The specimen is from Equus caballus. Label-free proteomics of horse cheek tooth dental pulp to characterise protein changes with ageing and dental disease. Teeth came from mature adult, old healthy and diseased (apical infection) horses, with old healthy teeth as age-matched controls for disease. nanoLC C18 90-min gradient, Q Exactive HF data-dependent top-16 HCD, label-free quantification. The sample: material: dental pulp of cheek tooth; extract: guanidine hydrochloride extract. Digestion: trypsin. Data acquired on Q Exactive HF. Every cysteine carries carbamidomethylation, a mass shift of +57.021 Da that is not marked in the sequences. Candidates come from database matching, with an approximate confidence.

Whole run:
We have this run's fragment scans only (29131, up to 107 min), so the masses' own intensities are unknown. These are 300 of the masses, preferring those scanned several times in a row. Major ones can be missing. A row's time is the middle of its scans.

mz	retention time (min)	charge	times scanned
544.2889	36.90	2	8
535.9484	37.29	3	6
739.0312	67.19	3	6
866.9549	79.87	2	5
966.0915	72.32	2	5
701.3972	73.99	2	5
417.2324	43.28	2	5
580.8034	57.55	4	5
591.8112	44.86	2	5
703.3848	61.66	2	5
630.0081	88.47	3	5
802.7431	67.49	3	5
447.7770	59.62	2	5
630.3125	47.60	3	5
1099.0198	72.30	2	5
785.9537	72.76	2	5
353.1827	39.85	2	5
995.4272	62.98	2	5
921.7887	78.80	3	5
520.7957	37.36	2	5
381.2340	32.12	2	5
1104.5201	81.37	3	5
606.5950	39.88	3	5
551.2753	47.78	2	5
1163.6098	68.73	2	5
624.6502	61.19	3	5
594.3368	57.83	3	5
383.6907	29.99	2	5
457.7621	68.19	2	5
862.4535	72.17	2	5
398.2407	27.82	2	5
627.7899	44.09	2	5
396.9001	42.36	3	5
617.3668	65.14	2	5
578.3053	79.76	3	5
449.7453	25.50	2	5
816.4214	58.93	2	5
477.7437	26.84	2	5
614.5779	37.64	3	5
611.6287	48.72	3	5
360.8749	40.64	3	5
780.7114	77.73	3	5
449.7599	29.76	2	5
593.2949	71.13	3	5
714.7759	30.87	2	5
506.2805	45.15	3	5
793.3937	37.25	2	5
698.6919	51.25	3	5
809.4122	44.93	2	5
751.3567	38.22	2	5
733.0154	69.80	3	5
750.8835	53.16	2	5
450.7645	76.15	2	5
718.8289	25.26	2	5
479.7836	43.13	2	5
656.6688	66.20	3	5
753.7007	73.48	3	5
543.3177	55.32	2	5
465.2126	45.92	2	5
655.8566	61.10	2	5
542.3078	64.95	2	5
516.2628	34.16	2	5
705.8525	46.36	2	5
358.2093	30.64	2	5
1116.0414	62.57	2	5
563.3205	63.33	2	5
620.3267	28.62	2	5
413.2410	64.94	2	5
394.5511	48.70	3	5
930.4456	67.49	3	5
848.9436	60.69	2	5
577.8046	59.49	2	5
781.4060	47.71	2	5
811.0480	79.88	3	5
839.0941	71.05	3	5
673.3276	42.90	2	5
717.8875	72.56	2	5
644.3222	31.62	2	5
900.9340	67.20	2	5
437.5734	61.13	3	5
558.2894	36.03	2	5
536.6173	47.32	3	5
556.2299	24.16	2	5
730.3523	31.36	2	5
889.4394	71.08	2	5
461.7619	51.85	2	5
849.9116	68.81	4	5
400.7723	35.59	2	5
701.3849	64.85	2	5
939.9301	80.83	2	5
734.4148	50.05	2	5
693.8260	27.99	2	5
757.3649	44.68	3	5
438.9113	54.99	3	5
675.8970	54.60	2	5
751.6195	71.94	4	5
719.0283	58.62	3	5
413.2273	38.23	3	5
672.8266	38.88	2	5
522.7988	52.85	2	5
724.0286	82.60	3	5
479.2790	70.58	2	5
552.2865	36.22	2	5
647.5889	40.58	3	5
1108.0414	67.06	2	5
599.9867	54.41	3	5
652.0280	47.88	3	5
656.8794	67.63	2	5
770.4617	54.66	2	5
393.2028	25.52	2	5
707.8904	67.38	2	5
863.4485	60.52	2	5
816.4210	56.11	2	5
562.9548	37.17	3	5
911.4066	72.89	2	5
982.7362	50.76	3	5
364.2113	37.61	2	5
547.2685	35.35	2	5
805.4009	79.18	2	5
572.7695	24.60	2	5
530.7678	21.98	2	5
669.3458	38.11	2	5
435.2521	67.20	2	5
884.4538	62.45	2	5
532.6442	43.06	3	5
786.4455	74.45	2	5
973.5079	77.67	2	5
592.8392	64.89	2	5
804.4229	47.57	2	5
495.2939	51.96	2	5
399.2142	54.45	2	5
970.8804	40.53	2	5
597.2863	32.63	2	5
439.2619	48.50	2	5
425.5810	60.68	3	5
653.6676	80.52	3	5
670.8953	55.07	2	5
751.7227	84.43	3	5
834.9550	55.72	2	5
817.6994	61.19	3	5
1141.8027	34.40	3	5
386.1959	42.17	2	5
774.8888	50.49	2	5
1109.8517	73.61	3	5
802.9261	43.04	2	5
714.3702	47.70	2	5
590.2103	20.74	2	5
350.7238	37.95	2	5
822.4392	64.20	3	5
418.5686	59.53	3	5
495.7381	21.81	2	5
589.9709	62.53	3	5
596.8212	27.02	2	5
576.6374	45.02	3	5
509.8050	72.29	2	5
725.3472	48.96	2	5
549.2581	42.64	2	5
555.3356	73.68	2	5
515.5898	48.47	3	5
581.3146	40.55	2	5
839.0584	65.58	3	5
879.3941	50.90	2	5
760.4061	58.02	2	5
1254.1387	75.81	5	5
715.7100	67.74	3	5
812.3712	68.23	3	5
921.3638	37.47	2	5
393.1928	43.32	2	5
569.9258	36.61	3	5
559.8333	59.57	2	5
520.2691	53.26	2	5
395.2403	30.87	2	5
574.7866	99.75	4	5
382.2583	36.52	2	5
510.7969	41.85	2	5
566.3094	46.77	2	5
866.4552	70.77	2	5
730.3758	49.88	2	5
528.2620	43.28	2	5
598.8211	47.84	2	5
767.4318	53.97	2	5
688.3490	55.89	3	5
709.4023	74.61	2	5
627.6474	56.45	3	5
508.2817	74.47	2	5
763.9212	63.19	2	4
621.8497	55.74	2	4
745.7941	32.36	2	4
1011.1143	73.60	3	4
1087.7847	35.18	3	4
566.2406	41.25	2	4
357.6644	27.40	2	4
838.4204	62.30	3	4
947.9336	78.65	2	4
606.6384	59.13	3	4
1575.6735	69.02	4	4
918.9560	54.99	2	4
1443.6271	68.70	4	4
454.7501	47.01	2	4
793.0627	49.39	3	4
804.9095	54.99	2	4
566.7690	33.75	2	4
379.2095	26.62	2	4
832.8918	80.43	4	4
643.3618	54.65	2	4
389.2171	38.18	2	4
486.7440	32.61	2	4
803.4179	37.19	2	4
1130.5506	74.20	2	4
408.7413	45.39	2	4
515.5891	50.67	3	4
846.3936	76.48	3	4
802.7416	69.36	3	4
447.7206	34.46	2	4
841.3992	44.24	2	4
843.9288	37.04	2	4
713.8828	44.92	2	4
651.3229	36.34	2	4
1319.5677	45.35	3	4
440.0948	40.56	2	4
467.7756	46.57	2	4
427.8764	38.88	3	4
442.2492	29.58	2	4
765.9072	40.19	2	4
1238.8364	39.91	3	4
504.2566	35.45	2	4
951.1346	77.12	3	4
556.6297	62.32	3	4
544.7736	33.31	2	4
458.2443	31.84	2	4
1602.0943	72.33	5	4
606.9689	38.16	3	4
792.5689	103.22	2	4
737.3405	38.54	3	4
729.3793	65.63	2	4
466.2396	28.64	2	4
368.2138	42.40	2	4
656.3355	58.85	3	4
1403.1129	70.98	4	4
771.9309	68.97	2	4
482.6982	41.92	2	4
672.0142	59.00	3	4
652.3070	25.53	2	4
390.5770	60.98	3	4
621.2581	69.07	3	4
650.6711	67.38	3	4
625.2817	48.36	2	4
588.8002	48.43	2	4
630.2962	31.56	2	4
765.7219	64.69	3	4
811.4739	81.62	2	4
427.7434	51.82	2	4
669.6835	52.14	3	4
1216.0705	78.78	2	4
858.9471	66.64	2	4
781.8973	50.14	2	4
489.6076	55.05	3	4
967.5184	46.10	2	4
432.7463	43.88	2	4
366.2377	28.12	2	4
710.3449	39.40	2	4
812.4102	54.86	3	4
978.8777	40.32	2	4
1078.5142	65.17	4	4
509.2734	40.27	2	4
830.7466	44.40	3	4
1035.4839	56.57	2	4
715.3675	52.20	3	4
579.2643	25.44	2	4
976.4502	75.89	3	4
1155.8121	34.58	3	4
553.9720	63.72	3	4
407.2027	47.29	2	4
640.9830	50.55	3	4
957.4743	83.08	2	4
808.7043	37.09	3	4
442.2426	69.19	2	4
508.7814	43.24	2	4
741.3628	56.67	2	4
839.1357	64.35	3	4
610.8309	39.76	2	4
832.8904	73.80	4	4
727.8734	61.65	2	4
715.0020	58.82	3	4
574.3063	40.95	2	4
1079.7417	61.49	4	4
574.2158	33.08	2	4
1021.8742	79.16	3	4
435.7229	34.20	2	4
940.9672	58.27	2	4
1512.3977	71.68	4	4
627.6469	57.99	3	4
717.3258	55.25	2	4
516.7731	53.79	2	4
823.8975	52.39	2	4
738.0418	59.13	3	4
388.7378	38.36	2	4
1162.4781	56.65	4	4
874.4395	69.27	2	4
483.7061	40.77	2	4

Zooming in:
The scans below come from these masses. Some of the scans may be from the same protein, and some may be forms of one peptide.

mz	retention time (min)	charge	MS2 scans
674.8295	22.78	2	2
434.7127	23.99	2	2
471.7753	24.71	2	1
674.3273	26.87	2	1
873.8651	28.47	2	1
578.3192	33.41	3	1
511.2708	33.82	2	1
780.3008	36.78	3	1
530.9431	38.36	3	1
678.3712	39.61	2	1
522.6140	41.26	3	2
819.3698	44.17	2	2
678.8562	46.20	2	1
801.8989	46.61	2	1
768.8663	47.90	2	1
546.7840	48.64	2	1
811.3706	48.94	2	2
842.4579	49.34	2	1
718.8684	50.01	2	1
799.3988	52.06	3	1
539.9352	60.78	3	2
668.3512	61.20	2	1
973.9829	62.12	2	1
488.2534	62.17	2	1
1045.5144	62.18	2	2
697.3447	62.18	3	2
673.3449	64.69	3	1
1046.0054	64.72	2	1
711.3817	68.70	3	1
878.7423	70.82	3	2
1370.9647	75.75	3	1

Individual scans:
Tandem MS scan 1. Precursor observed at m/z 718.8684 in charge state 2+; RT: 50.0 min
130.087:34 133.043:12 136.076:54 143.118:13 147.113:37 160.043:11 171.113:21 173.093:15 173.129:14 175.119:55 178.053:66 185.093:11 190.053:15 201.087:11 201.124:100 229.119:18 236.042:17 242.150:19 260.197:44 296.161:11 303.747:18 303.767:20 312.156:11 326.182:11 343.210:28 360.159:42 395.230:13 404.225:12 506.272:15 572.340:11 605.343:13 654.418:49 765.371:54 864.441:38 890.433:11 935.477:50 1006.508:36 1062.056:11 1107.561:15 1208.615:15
Best match: DITTAAVCVYPAR
Certainty: firm, 99%
Identified fragments: 201.12 (a2+), 175.12 (y1+), 765.37 (y6+), 136.08 (immonium Y), 935.48 (y8+), 864.44 (y7+), 1006.51 (y9+), 343.21 (y3+), 171.11 (internal AV), 242.15 (internal AAV), 229.12 (b2+), 173.09 (internal TA), 506.27 (y4+), 1208.62 (y11+), 1107.56 (y10+), 605.34 (y5+), 143.12 (internal AV-CO), 133.04 (immonium C(cam)), 326.18 (y3-NH3+), 312.16 (b3-H2O+)

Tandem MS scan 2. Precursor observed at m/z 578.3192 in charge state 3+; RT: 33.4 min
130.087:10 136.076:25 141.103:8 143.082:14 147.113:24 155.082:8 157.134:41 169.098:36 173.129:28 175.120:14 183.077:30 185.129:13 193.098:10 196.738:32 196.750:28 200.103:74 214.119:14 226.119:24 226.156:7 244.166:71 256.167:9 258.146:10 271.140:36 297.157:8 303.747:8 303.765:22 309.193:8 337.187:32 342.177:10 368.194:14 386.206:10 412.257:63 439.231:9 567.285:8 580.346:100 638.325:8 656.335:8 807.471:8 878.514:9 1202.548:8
Best match: AQAAAATAAQAQVPAPAPK
Certainty: firm, 99%
Identified fragments: 580.35 (y6+), 200.10 (b2+), 244.17 (y2+), 412.26 (y4+), 271.14 (b3+), 169.10 (internal PA), 337.19 (internal PAPA), 183.08 (b2-NH3+), 147.11 (y1+), 214.12 (internal AAA), 143.08 (internal AA), 342.18 (b4+), 130.09 (y1-NH3+), 878.51 (y9+), 567.29 (b7-H2O+), 638.33 (b8-H2O+), 656.34 (b8+), 141.10 (internal PA-CO), 807.47 (y8+), 226.16 (y2-H2O+)

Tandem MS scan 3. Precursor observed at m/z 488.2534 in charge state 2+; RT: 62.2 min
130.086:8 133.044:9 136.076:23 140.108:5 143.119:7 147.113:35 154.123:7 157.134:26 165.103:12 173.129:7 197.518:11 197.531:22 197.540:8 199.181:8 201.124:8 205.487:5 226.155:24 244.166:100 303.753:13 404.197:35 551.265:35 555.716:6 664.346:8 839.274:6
Best match: (pyro)-QSLLFCPK
Certainty: firm, 99%
Identified fragments: 244.17 (y2+), 147.11 (y1+), 404.20 (y3+), 551.27 (y4+), 226.16 (y2-H2O+), 133.04 (immonium C(cam)), 130.09 (y1-NH3+), 201.12 (internal SL), 664.35 (y5+), 173.13 (internal SL-CO)

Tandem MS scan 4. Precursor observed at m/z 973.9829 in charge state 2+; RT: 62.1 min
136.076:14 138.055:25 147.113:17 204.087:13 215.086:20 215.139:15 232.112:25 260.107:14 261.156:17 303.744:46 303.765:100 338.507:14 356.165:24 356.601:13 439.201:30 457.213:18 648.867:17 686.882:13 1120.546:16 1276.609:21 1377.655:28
Best match: (pyro)-QLMTLTSELSQARDENK
Certainty: good, 90%
Identified fragments: 439.20 (b4-H2O+), 1377.66 (y12+), 356.17 (b3+), 1276.61 (y11+), 457.21 (b4+), 147.11 (y1+), 261.16 (y2+)

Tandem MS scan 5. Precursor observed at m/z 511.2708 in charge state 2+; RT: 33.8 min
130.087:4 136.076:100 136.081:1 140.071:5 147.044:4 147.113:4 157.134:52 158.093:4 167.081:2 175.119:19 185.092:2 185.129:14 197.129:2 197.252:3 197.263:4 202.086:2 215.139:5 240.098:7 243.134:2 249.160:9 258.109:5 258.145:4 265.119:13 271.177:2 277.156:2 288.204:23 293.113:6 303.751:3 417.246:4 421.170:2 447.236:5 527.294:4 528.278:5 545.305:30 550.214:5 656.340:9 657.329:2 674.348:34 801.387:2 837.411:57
Best match: ALYEQEIR
Certainty: firm, 99%
Identified fragments: 136.08 (immonium Y), 837.41 (y6+), 157.13 (a2+), 674.35 (y5+), 545.31 (y4+), 288.20 (y2+), 175.12 (y1+), 185.13 (b2+), 265.12 (internal YE-CO), 249.16 (internal LY-CO), 656.34 (y5-H2O+), 240.10 (internal EQ-H2O), 293.11 (internal YE), 258.11 (internal EQ), 215.14 (internal EI-CO), 528.28 (y4-NH3+), 550.21 (internal YEQE), 158.09 (y1-NH3+), 417.25 (y3+), 527.29 (y4-H2O+), 271.18 (y2-NH3+), 243.13 (internal EI), 421.17 (internal YEQ), 277.16 (internal LY)

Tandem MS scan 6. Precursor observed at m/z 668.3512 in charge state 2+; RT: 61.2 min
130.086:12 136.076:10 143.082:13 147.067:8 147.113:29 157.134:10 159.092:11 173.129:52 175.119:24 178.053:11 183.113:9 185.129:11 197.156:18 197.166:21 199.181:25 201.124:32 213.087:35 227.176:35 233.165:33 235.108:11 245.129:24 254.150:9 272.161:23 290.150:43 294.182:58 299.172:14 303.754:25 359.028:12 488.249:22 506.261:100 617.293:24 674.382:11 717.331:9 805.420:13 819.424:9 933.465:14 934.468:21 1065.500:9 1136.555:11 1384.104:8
Best match: AAFLNALEPDFK
Certainty: firm, 99%
Identified fragments: 506.26 (y4+), 294.18 (y2+), 290.15 (b3+), 147.11 (y1+), 617.29 (y5-H2O+), 488.25 (y4-H2O+), 299.17 (internal LNA), 933.47 (y8+), 143.08 (b2+), 130.09 (y1-NH3+), 819.42 (y7+)

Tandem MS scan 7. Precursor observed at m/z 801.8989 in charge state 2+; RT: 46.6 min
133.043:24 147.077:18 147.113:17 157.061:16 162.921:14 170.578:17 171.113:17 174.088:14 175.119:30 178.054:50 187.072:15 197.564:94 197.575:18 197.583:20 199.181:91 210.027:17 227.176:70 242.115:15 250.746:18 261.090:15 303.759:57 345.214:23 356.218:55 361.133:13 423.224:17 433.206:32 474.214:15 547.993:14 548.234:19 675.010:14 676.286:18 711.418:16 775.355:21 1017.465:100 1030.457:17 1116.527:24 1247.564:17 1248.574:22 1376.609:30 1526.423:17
Best match: ILEMVNQVQDEER
Certainty: firm, 99%
Identified fragments: 1017.47 (y8+), 199.18 (a2+), 227.18 (b2+), 356.22 (b3+), 433.21 (y3+), 1376.61 (y11+), 175.12 (y1+), 1116.53 (y9+), 1248.57 (y10+ isotope), 775.36 (y6+), 548.23 (y4+), 676.29 (y5+), 1247.56 (y10+), 261.09 (internal EM)

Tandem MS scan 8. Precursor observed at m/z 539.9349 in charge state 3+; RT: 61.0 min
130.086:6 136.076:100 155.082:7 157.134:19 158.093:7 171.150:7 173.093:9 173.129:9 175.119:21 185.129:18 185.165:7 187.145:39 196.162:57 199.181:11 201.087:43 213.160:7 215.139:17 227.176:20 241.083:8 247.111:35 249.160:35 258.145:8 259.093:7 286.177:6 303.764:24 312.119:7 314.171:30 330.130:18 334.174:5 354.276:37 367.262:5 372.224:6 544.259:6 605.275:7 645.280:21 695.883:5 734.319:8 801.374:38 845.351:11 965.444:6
Best match: TLAEELVQEAEEEK
Certainty: good, 90%
Identified fragments: 187.15 (a2+), 215.14 (b2+), 845.35 (y7-NH3+), 258.15 (y2-H2O+), 734.32 (y6+), 605.28 (y5+), 130.09 (y1-NH3+), 286.18 (b3+), 544.26 (b5+)

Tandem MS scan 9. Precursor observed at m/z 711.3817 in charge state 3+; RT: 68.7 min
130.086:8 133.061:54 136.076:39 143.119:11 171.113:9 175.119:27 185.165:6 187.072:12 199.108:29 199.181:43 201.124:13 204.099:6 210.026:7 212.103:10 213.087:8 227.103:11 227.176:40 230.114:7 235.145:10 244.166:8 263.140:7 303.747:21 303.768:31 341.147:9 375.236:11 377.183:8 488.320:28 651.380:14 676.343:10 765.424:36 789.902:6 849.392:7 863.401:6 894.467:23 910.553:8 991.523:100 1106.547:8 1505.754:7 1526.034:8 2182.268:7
Best match: LLVTQTAEGLDPENYLSIR
Certainty: firm, 99%
Identified fragments: 991.52 (y8+), 199.18 (a2+), 227.18 (b2+), 136.08 (immonium Y), 765.42 (y6+), 199.11 (internal PE-CO), 488.32 (y4+), 175.12 (y1+), 894.47 (y7+), 651.38 (y5+), 201.12 (internal VT), 187.07 (internal EG), 227.10 (internal PE), 143.12 (internal GL-CO), 375.24 (y3+), 212.10 (internal TQ-H2O), 171.11 (internal GL), 341.15 (internal PEN), 213.09 (internal DP), 1106.55 (y9+), 230.11 (internal TQ)

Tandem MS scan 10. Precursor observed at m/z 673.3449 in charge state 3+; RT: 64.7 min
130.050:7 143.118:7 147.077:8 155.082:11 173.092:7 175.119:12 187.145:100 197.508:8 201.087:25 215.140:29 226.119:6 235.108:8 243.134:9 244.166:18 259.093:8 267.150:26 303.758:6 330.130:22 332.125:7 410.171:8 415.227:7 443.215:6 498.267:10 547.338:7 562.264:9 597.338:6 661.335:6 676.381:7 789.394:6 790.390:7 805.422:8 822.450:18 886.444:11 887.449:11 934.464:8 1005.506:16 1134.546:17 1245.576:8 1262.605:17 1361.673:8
Compared with scan 8, this peptide measures about 400.23 Da heavier. Shared peaks include that scan's b2+. Shifted by that mass: scan 8's y5+ to 1005.51 (y8+ here), y6+ to 1134.55 (y9+ here).
Best match: TLAEELVQEAEEEKMIR
Certainty: firm, 99%
Identified fragments: 187.15 (a2+), 215.14 (b2+), 201.09 (internal AE), 330.13 (internal AEE), 1134.55 (y9+), 1262.61 (y10+), 1005.51 (y8+), 175.12 (y1+), 243.13 (internal EL), 1361.67 (y11+), 1245.58 (y10-NH3+), 934.46 (y7+), 259.09 (internal EE), 805.42 (y6+), 547.34 (y4+), 173.09 (internal AE-CO), 676.38 (y5+), 443.22 (internal LAEE)
Looks chimeric with: FFDSFGDLSNPGAVM(ox)GNPK/3 at m/z 672.65, with 244.17 (y2+), 410.17 (b3+), 415.23 (y4+), 562.26 (y5+), 661.34 (y6+), 789.39 (y8+), 886.44 (y9+)

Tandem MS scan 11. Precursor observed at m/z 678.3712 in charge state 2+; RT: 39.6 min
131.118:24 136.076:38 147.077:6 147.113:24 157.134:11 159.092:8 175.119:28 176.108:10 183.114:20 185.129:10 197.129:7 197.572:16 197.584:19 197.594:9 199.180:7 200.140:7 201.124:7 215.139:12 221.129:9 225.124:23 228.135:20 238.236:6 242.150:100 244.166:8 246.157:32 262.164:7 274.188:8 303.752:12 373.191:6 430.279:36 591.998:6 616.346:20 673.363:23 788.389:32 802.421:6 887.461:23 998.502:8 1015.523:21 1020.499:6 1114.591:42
Best match: IQVQVDQDGVVR
Certainty: firm, 99%
Identified fragments: 242.15 (b2+), 1114.59 (y10+), 430.28 (y4+), 788.39 (y7+), 175.12 (y1+), 887.46 (y8+), 673.36 (y6+), 225.12 (b2-NH3+), 1015.52 (y9+), 228.14 (internal QV), 998.50 (y9-NH3+), 274.19 (y2+), 200.14 (internal QV-CO)

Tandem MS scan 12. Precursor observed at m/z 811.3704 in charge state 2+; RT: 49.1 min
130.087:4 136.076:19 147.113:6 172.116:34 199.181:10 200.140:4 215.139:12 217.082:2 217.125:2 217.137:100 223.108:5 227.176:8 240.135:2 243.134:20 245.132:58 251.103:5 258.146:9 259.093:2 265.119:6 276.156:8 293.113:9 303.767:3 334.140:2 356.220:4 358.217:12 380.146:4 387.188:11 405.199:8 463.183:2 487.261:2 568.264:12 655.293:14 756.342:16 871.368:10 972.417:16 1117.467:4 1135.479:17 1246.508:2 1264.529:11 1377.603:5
Best match: MLLEYTDTSYEEK
Certainty: firm, 99%
Identified fragments: 217.14 (a2+), 245.13 (b2+), 243.13 (internal LE), 136.08 (immonium Y), 1135.48 (y9+), 756.34 (y6+), 972.42 (y8+), 655.29 (y5+), 358.22 (b3+), 215.14 (internal LE-CO), 568.26 (y4+), 1264.53 (y10+), 387.19 (y3-H2O+), 871.37 (y7+), 199.18 (internal LL-CO), 293.11 (internal EY), 258.15 (y2-H2O+), 405.20 (y3+), 276.16 (y2+), 227.18 (internal LL), 147.11 (y1+), 265.12 (internal YT), 223.11 (internal SY-CO), 1377.60 (y11+), 251.10 (internal SY), 130.09 (y1-NH3+), 380.15 (internal YTD), 1117.47 (y9-H2O+), 356.22 (internal LLE), 487.26 (b4+), 217.08 (internal TD), 1246.51 (y10-H2O+), 259.09 (internal EE)

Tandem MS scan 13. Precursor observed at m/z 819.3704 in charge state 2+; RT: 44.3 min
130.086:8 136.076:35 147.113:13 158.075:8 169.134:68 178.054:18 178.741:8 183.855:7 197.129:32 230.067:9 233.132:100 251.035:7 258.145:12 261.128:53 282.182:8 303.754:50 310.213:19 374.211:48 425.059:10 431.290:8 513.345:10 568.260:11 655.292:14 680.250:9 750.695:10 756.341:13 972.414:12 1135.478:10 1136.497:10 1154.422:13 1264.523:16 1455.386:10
Against scan 12, the neutral mass is about 16.00 Da heavier. Shared peaks include scan 12's y1+, y4+, y5+, y6+, y8+, y9+ and y10+. Shifted by that mass: that scan's b2+ to 261.13, b3+ to 374.21.
Best match: M(ox)LLEYTDTSYEEK
Certainty: firm, 99%
Identified fragments: 233.13 (a2+), 261.13 (b2+), 374.21 (b3+), 136.08 (immonium Y), 197.13 (b2-CH4SO+), 310.21 (b3-CH4SO+), 1264.52 (y10+), 655.29 (y5+), 756.34 (y6+), 147.11 (y1+), 258.15 (y2-H2O+), 972.41 (y8+), 568.26 (y4+), 1135.48 (y9+), 130.09 (y1-NH3+)

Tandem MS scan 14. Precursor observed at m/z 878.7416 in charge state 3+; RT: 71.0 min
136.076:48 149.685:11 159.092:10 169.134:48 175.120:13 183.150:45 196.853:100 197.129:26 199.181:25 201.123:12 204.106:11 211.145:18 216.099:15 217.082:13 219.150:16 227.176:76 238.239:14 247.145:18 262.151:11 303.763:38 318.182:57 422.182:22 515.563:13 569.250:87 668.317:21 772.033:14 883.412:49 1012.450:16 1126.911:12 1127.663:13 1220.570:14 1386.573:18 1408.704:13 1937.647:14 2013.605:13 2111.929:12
Best match: FVAISDLYEPIDDGSESQVFCSR
Certainty: good, 90%
Identified fragments: 569.25 (y4+), 318.18 (b3+), 883.41 (y7+), 136.08 (immonium Y), 422.18 (y3+), 668.32 (y5+), 247.15 (b2+), 1386.57 (y12+), 219.15 (a2+), 1012.45 (y8+), 175.12 (y1+), 262.15 (y2+)

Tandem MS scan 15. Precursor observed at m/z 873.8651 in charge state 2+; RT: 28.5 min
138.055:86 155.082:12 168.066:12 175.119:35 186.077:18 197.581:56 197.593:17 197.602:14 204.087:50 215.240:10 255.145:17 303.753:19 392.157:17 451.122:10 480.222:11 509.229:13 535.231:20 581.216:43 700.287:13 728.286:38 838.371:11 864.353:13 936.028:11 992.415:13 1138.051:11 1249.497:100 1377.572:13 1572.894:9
Best match: SQGPGAPCQDVDECAR
Certainty: good, 90%
Identified fragments: 1249.50 (y10+), 175.12 (y1+), 535.23 (y4+), 864.35 (y7+), 992.42 (y8+), 480.22 (b6-H2O+)

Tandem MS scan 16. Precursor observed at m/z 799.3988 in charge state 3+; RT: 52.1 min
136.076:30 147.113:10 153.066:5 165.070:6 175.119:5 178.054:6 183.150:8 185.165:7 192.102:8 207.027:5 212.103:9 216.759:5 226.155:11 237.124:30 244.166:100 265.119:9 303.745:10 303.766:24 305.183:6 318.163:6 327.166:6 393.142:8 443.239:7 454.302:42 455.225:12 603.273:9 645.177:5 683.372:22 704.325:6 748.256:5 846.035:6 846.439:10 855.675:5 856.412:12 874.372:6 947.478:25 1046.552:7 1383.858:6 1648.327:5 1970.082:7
Best match: YTPTQQGSM(ox)QVLVTYGGDPIPK
Certainty: good, 90%
Identified fragments: 244.17 (y2+), 454.30 (y4+), 237.12 (a2+), 136.08 (immonium Y), 947.48 (y9+), 683.37 (y7+), 455.23 (internal PTQQ), 226.16 (y2-H2O+), 846.44 (y8+), 147.11 (y1+), 265.12 (b2+), 393.14 (internal YGGD), 1046.55 (y10+), 327.17 (internal PTQ)

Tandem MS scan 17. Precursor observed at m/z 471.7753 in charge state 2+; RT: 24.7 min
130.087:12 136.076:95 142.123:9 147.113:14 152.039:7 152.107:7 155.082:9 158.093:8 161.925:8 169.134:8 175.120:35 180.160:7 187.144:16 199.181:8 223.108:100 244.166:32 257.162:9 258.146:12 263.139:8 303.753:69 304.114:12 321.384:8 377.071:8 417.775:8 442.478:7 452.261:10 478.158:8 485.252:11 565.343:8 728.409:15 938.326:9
Best match: LTYIAHPK
Certainty: firm, 99%
Identified fragments: 136.08 (immonium Y), 244.17 (y2+), 187.14 (a2+), 728.41 (y6+), 147.11 (y1+), 130.09 (y1-NH3+), 485.25 (internal YIAH), 452.26 (y4+), 565.34 (y5+)

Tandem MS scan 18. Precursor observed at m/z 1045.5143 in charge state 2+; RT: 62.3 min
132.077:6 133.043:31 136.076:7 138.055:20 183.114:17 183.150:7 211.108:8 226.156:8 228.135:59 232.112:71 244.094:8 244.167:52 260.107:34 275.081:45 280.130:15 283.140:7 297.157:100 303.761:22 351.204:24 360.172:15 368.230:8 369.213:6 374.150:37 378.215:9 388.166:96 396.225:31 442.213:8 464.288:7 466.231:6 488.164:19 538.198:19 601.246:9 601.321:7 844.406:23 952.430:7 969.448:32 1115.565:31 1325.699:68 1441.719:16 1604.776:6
Best match: INCVYDPLGTINEEDLPK
Certainty: good, 90%
Identified fragments: 388.17 (b3+), 1325.70 (y12+), 228.14 (b2+), 244.17 (y2+), 374.15 (internal NCV), 1115.57 (y10+), 133.04 (immonium C(cam)), 844.41 (y7+), 488.16 (internal NEED), 538.20 (internal CVYD), 360.17 (a3+), 226.16 (y2-H2O+), 211.11 (b2-NH3+), 136.08 (immonium Y), 601.32 (y5+), 369.21 (internal PLGT)

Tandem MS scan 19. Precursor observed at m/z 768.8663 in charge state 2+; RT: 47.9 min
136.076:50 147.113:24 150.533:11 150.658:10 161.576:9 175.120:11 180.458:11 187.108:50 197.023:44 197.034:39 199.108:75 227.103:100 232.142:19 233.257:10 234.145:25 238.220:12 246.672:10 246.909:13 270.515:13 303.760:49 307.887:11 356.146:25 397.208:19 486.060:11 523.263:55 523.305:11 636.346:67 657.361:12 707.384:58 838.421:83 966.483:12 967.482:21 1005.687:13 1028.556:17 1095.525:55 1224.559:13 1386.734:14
Best match: DVPEEQMALYQGR picked at isotope +1
Certainty: firm, 99%
Identified fragments: 227.10 (internal PE), 838.42 (y7+), 199.11 (internal PE-CO), 636.35 (y5+), 707.38 (y6+), 1095.53 (y9+), 523.26 (y4+), 136.08 (immonium Y), 187.11 (a2+), 356.15 (internal PEE), 967.48 (y8+ isotope), 232.14 (y2+), 1224.56 (y10+), 966.48 (y8+), 175.12 (y1+)

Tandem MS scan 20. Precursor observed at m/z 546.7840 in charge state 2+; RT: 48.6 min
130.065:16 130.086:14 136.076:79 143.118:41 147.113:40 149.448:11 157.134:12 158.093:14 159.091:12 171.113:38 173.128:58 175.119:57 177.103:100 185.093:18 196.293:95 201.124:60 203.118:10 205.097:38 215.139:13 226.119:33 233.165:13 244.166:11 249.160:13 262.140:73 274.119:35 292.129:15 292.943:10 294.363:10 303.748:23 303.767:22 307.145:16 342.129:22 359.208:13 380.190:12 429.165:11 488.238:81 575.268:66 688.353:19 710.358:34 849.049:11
Best match: GFSLLSPEDK
Certainty: firm, 99%
Identified fragments: 177.10 (a2+), 488.24 (y4+), 262.14 (y2+), 575.27 (y5+), 147.11 (y1+), 205.10 (b2+), 274.12 (b3-H2O+), 342.13 (internal PED), 688.35 (y6+), 292.13 (b3+), 130.09 (y1-NH3+), 429.17 (internal SPED)

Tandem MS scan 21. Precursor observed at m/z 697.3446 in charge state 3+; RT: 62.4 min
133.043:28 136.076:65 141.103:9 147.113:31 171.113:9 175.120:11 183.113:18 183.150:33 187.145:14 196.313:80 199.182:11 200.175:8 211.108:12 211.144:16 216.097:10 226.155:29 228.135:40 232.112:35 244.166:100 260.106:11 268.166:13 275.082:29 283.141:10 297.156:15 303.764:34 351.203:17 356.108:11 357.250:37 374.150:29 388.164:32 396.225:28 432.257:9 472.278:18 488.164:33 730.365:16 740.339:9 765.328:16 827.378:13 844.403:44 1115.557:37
The same neutral mass as scan 18, in a different charge state and at about the same time. The peaks in common include scan 18's b2+, b3+, y2+, y7+ and y10+.
Best match: INCVYDPLGTINEEDLPK
Certainty: firm, 99%
Identified fragments: 244.17 (y2+), 136.08 (immonium Y), 844.40 (y7+), 228.14 (b2+), 1115.56 (y10+), 357.25 (y3+), 232.11 (internal CV-CO), 488.16 (internal NEED), 183.15 (internal PL-CO), 388.16 (b3+), 147.11 (y1+), 374.15 (internal NCV), 275.08 (internal NC), 226.16 (y2-H2O+), 133.04 (immonium C(cam)), 472.28 (y4+), 765.33 (b6+), 211.14 (internal PL), 730.37 (y6+), 827.38 (y7-NH3+), 268.17 (internal PLG), 211.11 (b2-NH3+), 260.11 (internal CV), 171.11 (internal LG)

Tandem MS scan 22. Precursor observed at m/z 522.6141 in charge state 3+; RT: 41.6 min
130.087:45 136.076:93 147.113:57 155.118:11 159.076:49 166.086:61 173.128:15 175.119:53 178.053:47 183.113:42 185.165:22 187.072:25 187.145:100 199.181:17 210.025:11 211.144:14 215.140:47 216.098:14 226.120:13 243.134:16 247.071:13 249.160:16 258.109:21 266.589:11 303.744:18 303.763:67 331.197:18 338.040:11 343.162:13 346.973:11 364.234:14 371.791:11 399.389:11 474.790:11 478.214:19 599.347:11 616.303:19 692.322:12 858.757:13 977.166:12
Best match: unassigned

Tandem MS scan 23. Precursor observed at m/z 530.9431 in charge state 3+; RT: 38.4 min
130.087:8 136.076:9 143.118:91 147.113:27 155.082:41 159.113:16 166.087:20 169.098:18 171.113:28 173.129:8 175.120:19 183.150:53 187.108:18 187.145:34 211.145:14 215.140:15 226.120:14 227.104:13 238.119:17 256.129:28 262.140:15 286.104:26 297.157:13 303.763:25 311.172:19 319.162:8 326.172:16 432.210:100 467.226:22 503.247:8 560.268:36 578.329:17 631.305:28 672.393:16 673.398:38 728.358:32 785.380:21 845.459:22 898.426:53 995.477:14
Best match: GLTGPIGPP(ox)GPAGAP(ox)GDK
Certainty: good, 90%
Identified fragments: 432.21 (y4+), 143.12 (a2+), 898.43 (y10+), 183.15 (internal PI-CO), 155.08 (internal GP), 560.27 (y6+), 187.15 (internal LT-CO), 728.36 (y8+), 171.11 (b2+), 631.31 (y7+), 256.13 (internal TGP), 147.11 (y1+), 286.10 (internal P(ox)GD), 467.23 (internal P(ox)GPAGA), 845.46 (b10-H2O+), 785.38 (y9+), 311.17 (b4-H2O+), 169.10 (internal PA), 578.33 (b7-H2O+), 238.12 (internal TGP-H2O), 215.14 (internal LT), 262.14 (y2+), 211.15 (internal PI), 995.48 (y11+), 226.12 (internal GPA), 297.16 (internal PAGA), 503.25 (y5+), 130.09 (y1-NH3+), 319.16 (y3+)

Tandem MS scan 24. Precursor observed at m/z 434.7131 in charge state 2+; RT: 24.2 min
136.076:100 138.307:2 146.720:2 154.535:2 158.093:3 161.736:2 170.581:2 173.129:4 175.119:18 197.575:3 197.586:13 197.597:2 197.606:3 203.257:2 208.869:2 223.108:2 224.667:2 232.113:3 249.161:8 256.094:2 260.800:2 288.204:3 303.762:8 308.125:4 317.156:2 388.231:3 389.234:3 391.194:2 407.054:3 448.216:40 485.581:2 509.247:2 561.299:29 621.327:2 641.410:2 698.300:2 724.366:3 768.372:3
Best match: SGYLGSER
Certainty: firm, 99%
Identified fragments: 136.08 (immonium Y), 448.22 (y4+), 561.30 (y5+), 175.12 (y1+), 308.13 (b3+), 158.09 (y1-NH3+), 724.37 (y6+), 391.19 (y3+)

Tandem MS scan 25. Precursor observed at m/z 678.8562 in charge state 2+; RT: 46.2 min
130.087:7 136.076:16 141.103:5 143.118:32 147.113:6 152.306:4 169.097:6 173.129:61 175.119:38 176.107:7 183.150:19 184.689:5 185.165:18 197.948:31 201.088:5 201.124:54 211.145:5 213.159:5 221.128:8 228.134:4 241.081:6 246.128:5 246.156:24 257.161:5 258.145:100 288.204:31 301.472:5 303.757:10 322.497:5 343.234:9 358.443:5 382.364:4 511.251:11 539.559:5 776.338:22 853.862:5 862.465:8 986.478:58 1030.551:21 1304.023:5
Best match: SLGIPLGQDAEEK
Certainty: fair, 75%
Identified fragments: 258.15 (b3+), 173.13 (a2+), 986.48 (y9+), 201.12 (b2+), 776.34 (y7+), 183.15 (internal IP-CO), 511.25 (internal PLGQD), 130.09 (y1-NH3+), 147.11 (y1+), 211.15 (internal IP), 201.09 (internal AE)

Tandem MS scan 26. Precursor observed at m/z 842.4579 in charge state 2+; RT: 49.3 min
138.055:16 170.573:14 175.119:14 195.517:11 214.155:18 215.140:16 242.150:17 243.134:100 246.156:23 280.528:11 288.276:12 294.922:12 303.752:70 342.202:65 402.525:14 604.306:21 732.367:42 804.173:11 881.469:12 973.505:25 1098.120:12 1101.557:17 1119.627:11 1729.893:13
Best match: LEVLQQQLQAASEAR
Certainty: firm, 99%
Identified fragments: 243.13 (b2+), 342.20 (b3+), 732.37 (y7+), 973.51 (y9+), 246.16 (y2+), 604.31 (y6+), 214.16 (internal LQ-CO), 1101.56 (y10+), 242.15 (internal LQ), 215.14 (a2+), 175.12 (y1+)

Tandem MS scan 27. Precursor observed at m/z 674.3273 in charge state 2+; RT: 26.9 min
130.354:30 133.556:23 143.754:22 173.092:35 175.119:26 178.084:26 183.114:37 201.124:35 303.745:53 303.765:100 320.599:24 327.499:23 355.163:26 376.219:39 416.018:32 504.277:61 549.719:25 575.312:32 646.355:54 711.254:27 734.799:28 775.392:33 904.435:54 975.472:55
Best match: GDVTAEEAAGASAAK
Certainty: firm, 99%
Identified fragments: 504.28 (y6+), 975.47 (y11+), 904.44 (y10+), 646.36 (y8+), 376.22 (y4+), 201.12 (y2-NH3+), 173.09 (internal TA), 775.39 (y9+), 575.31 (y7+), 355.16 (b4-H2O+)

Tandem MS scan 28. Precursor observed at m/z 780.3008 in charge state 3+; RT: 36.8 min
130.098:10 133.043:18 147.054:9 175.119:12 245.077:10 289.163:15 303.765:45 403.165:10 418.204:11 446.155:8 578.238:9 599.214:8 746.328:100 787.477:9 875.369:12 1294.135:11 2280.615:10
Best match: LECIDNDECADEEPACEGGR
Certainty: good, 90%
Identified fragments: 746.33 (y7+), 133.04 (immonium C(cam)), 289.16 (y3+), 875.37 (y8+), 175.12 (y1+), 418.20 (y4+), 403.17 (b3+), 245.08 (internal DE), 578.24 (y5+)

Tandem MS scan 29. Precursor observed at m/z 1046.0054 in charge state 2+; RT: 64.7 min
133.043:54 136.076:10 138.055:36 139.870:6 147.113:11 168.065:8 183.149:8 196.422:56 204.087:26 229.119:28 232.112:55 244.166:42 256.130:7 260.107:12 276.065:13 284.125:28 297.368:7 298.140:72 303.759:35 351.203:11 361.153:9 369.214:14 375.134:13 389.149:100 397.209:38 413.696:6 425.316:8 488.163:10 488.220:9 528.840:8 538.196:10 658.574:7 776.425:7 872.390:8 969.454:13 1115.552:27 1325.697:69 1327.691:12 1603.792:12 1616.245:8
Compared with scan 18, the neutral mass is about 0.98 Da heavier. The peaks in common include that scan's y2+, y10+ and y12+. Moved by the same mass: scan 18's b2+ to 229.12, b3+ to 389.15.
Best match: IN(deam)CVYDPLGTINEEDLPK
Certainty: good, 90%
Identified fragments: 389.15 (b3+), 1325.70 (y12+), 133.04 (immonium C(cam)), 244.17 (y2+), 229.12 (b2+), 1115.55 (y10+), 369.21 (internal PLGT), 375.13 (internal N(deam)CV), 1603.79 (y14+), 147.11 (y1+), 538.20 (internal N(deam)CVY), 488.16 (internal NEED), 136.08 (immonium Y), 488.22 (b4+), 361.15 (a3+)

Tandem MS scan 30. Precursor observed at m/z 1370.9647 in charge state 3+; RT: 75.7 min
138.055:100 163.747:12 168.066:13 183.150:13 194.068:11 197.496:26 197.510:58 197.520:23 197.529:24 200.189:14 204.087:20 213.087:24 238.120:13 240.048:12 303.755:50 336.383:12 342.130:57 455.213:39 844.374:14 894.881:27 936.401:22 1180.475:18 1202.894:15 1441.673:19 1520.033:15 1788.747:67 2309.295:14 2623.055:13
Best match: LGLGIDEDEVAAEEPSAAVPDEIPPLEGDEDASRMEEVD picked at isotope +2
Certainty: tentative, 60%
Identified fragments: 1788.75 (y16+), 342.13 (internal PDE), 455.21 (internal PDEI), 894.88 (y16++), 936.40 (y8+), 1441.67 (b14+), 1180.48 (y10+)

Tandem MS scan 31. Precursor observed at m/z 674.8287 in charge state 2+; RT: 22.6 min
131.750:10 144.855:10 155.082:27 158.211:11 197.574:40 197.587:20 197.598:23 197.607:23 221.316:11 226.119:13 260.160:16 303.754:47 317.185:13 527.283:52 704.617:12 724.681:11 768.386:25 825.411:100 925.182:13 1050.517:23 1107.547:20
Best match: GPSGPQGPSGPP(ox)GP(ox)K
Certainty: fair, 65%
Identified fragments: 825.41 (y9+), 527.28 (y5+), 155.08 (b2+), 768.39 (y8+), 1050.52 (y11+), 1107.55 (y12+), 260.16 (y2+), 226.12 (internal PQ), 317.19 (y3+)

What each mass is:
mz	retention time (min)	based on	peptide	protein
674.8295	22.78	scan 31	GPSGPQGPSGPP(ox)GP(ox)K (uncertain)	COL1A1, if the peptide is right
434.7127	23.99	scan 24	SGYLGSER	EZR
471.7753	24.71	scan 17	LTYIAHPK	RPL29
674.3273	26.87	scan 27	GDVTAEEAAGASAAK	MARCKSL1
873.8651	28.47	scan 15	SQGPGAPCQDVDECAR	LTBP4
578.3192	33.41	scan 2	AQAAAATAAQAQVPAPAPK	RPL29
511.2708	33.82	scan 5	ALYEQEIR	NEFL
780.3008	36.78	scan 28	LECIDNDECADEEPACEGGR	LTBP4
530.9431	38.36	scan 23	GLTGPIGPP(ox)GPAGAP(ox)GDK	COL1A1
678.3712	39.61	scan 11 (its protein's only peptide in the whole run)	IQVQVDQDGVVR	Ig-like domain-containing protein (A0A3Q2GX00) (rests on one peptide)
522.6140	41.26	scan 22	unassigned	-
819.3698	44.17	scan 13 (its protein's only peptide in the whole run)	M(ox)LLEYTDTSYEEK	Glutathione S-transferase (A0A9L0SR64) (rests on one peptide)
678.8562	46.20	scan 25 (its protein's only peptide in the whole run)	SLGIPLGQDAEEK (uncertain)	SLC25A24, if the peptide is right (rests on one peptide)
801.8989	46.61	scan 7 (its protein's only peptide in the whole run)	ILEMVNQVQDEER	ENDOD1 (rests on one peptide)
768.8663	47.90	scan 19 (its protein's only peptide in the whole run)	DVPEEQMALYQGR picked at isotope +1	Ig-like domain-containing protein (A0A3Q2GX00) (rests on one peptide)
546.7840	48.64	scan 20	GFSLLSPEDK	PARP1
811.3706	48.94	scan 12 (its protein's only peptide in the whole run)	MLLEYTDTSYEEK	Glutathione S-transferase (A0A9L0SR64) (rests on one peptide)
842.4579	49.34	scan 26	LEVLQQQLQAASEAR	NUMA1
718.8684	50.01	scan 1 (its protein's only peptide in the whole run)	DITTAAVCVYPAR	DERA (rests on one peptide)
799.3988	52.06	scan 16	YTPTQQGSM(ox)QVLVTYGGDPIPK	FLNB
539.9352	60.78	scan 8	TLAEELVQEAEEEK	OLFML1
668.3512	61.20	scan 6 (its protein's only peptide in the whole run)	AAFLNALEPDFK	DAG1 (rests on one peptide)
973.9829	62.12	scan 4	(pyro)-QLMTLTSELSQARDENK	EZR
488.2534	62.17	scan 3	(pyro)-QSLLFCPK	OCIAD2
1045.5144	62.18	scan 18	INCVYDPLGTINEEDLPK	OLFML1
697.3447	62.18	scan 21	INCVYDPLGTINEEDLPK	OLFML1
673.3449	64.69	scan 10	TLAEELVQEAEEEKMIR	OLFML1
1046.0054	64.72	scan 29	IN(deam)CVYDPLGTINEEDLPK	OLFML1
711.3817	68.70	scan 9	LLVTQTAEGLDPENYLSIR	NID2
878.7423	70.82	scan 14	FVAISDLYEPIDDGSESQVFCSR	GDI1
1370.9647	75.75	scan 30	LGLGIDEDEVAAEEPSAAVPDEIPPLEGDEDASRMEEVD picked at isotope +2 (uncertain)	HSP90AB1, if the peptide is right

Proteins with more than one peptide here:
- Scans 2 and 17: 2 peptides of Ribosomal protein L29 (RPL29, A0A9L0SIR1). These scans cover residues 108-115 and 145-163 of its 173 residues.
- Scans 4 and 24: 2 peptides of Ezrin (EZR, F7BPT4). These scans cover residues 222-229 and 608-624 of its 664 residues.
- Scans 8, 10, 18, 21 and 29: 3 peptides of Olfactomedin like 1 (OLFML1, F6QLR9). These scans cover residues 118-134 and 354-371 of its 415 residues.
- Scans 11 and 19: 2 peptides of Ig-like domain-containing protein (LOC100061707, A0A3Q2GX00). These scans cover residues 90-102 and 158-169 of its 283 residues.
- Scans 15 and 28: 2 peptides of Latent-transforming growth factor beta-binding protein 4 (LTBP4, A0A3Q2GSE1). These scans cover residues 744-759 and 1292-1311 of its 1625 residues.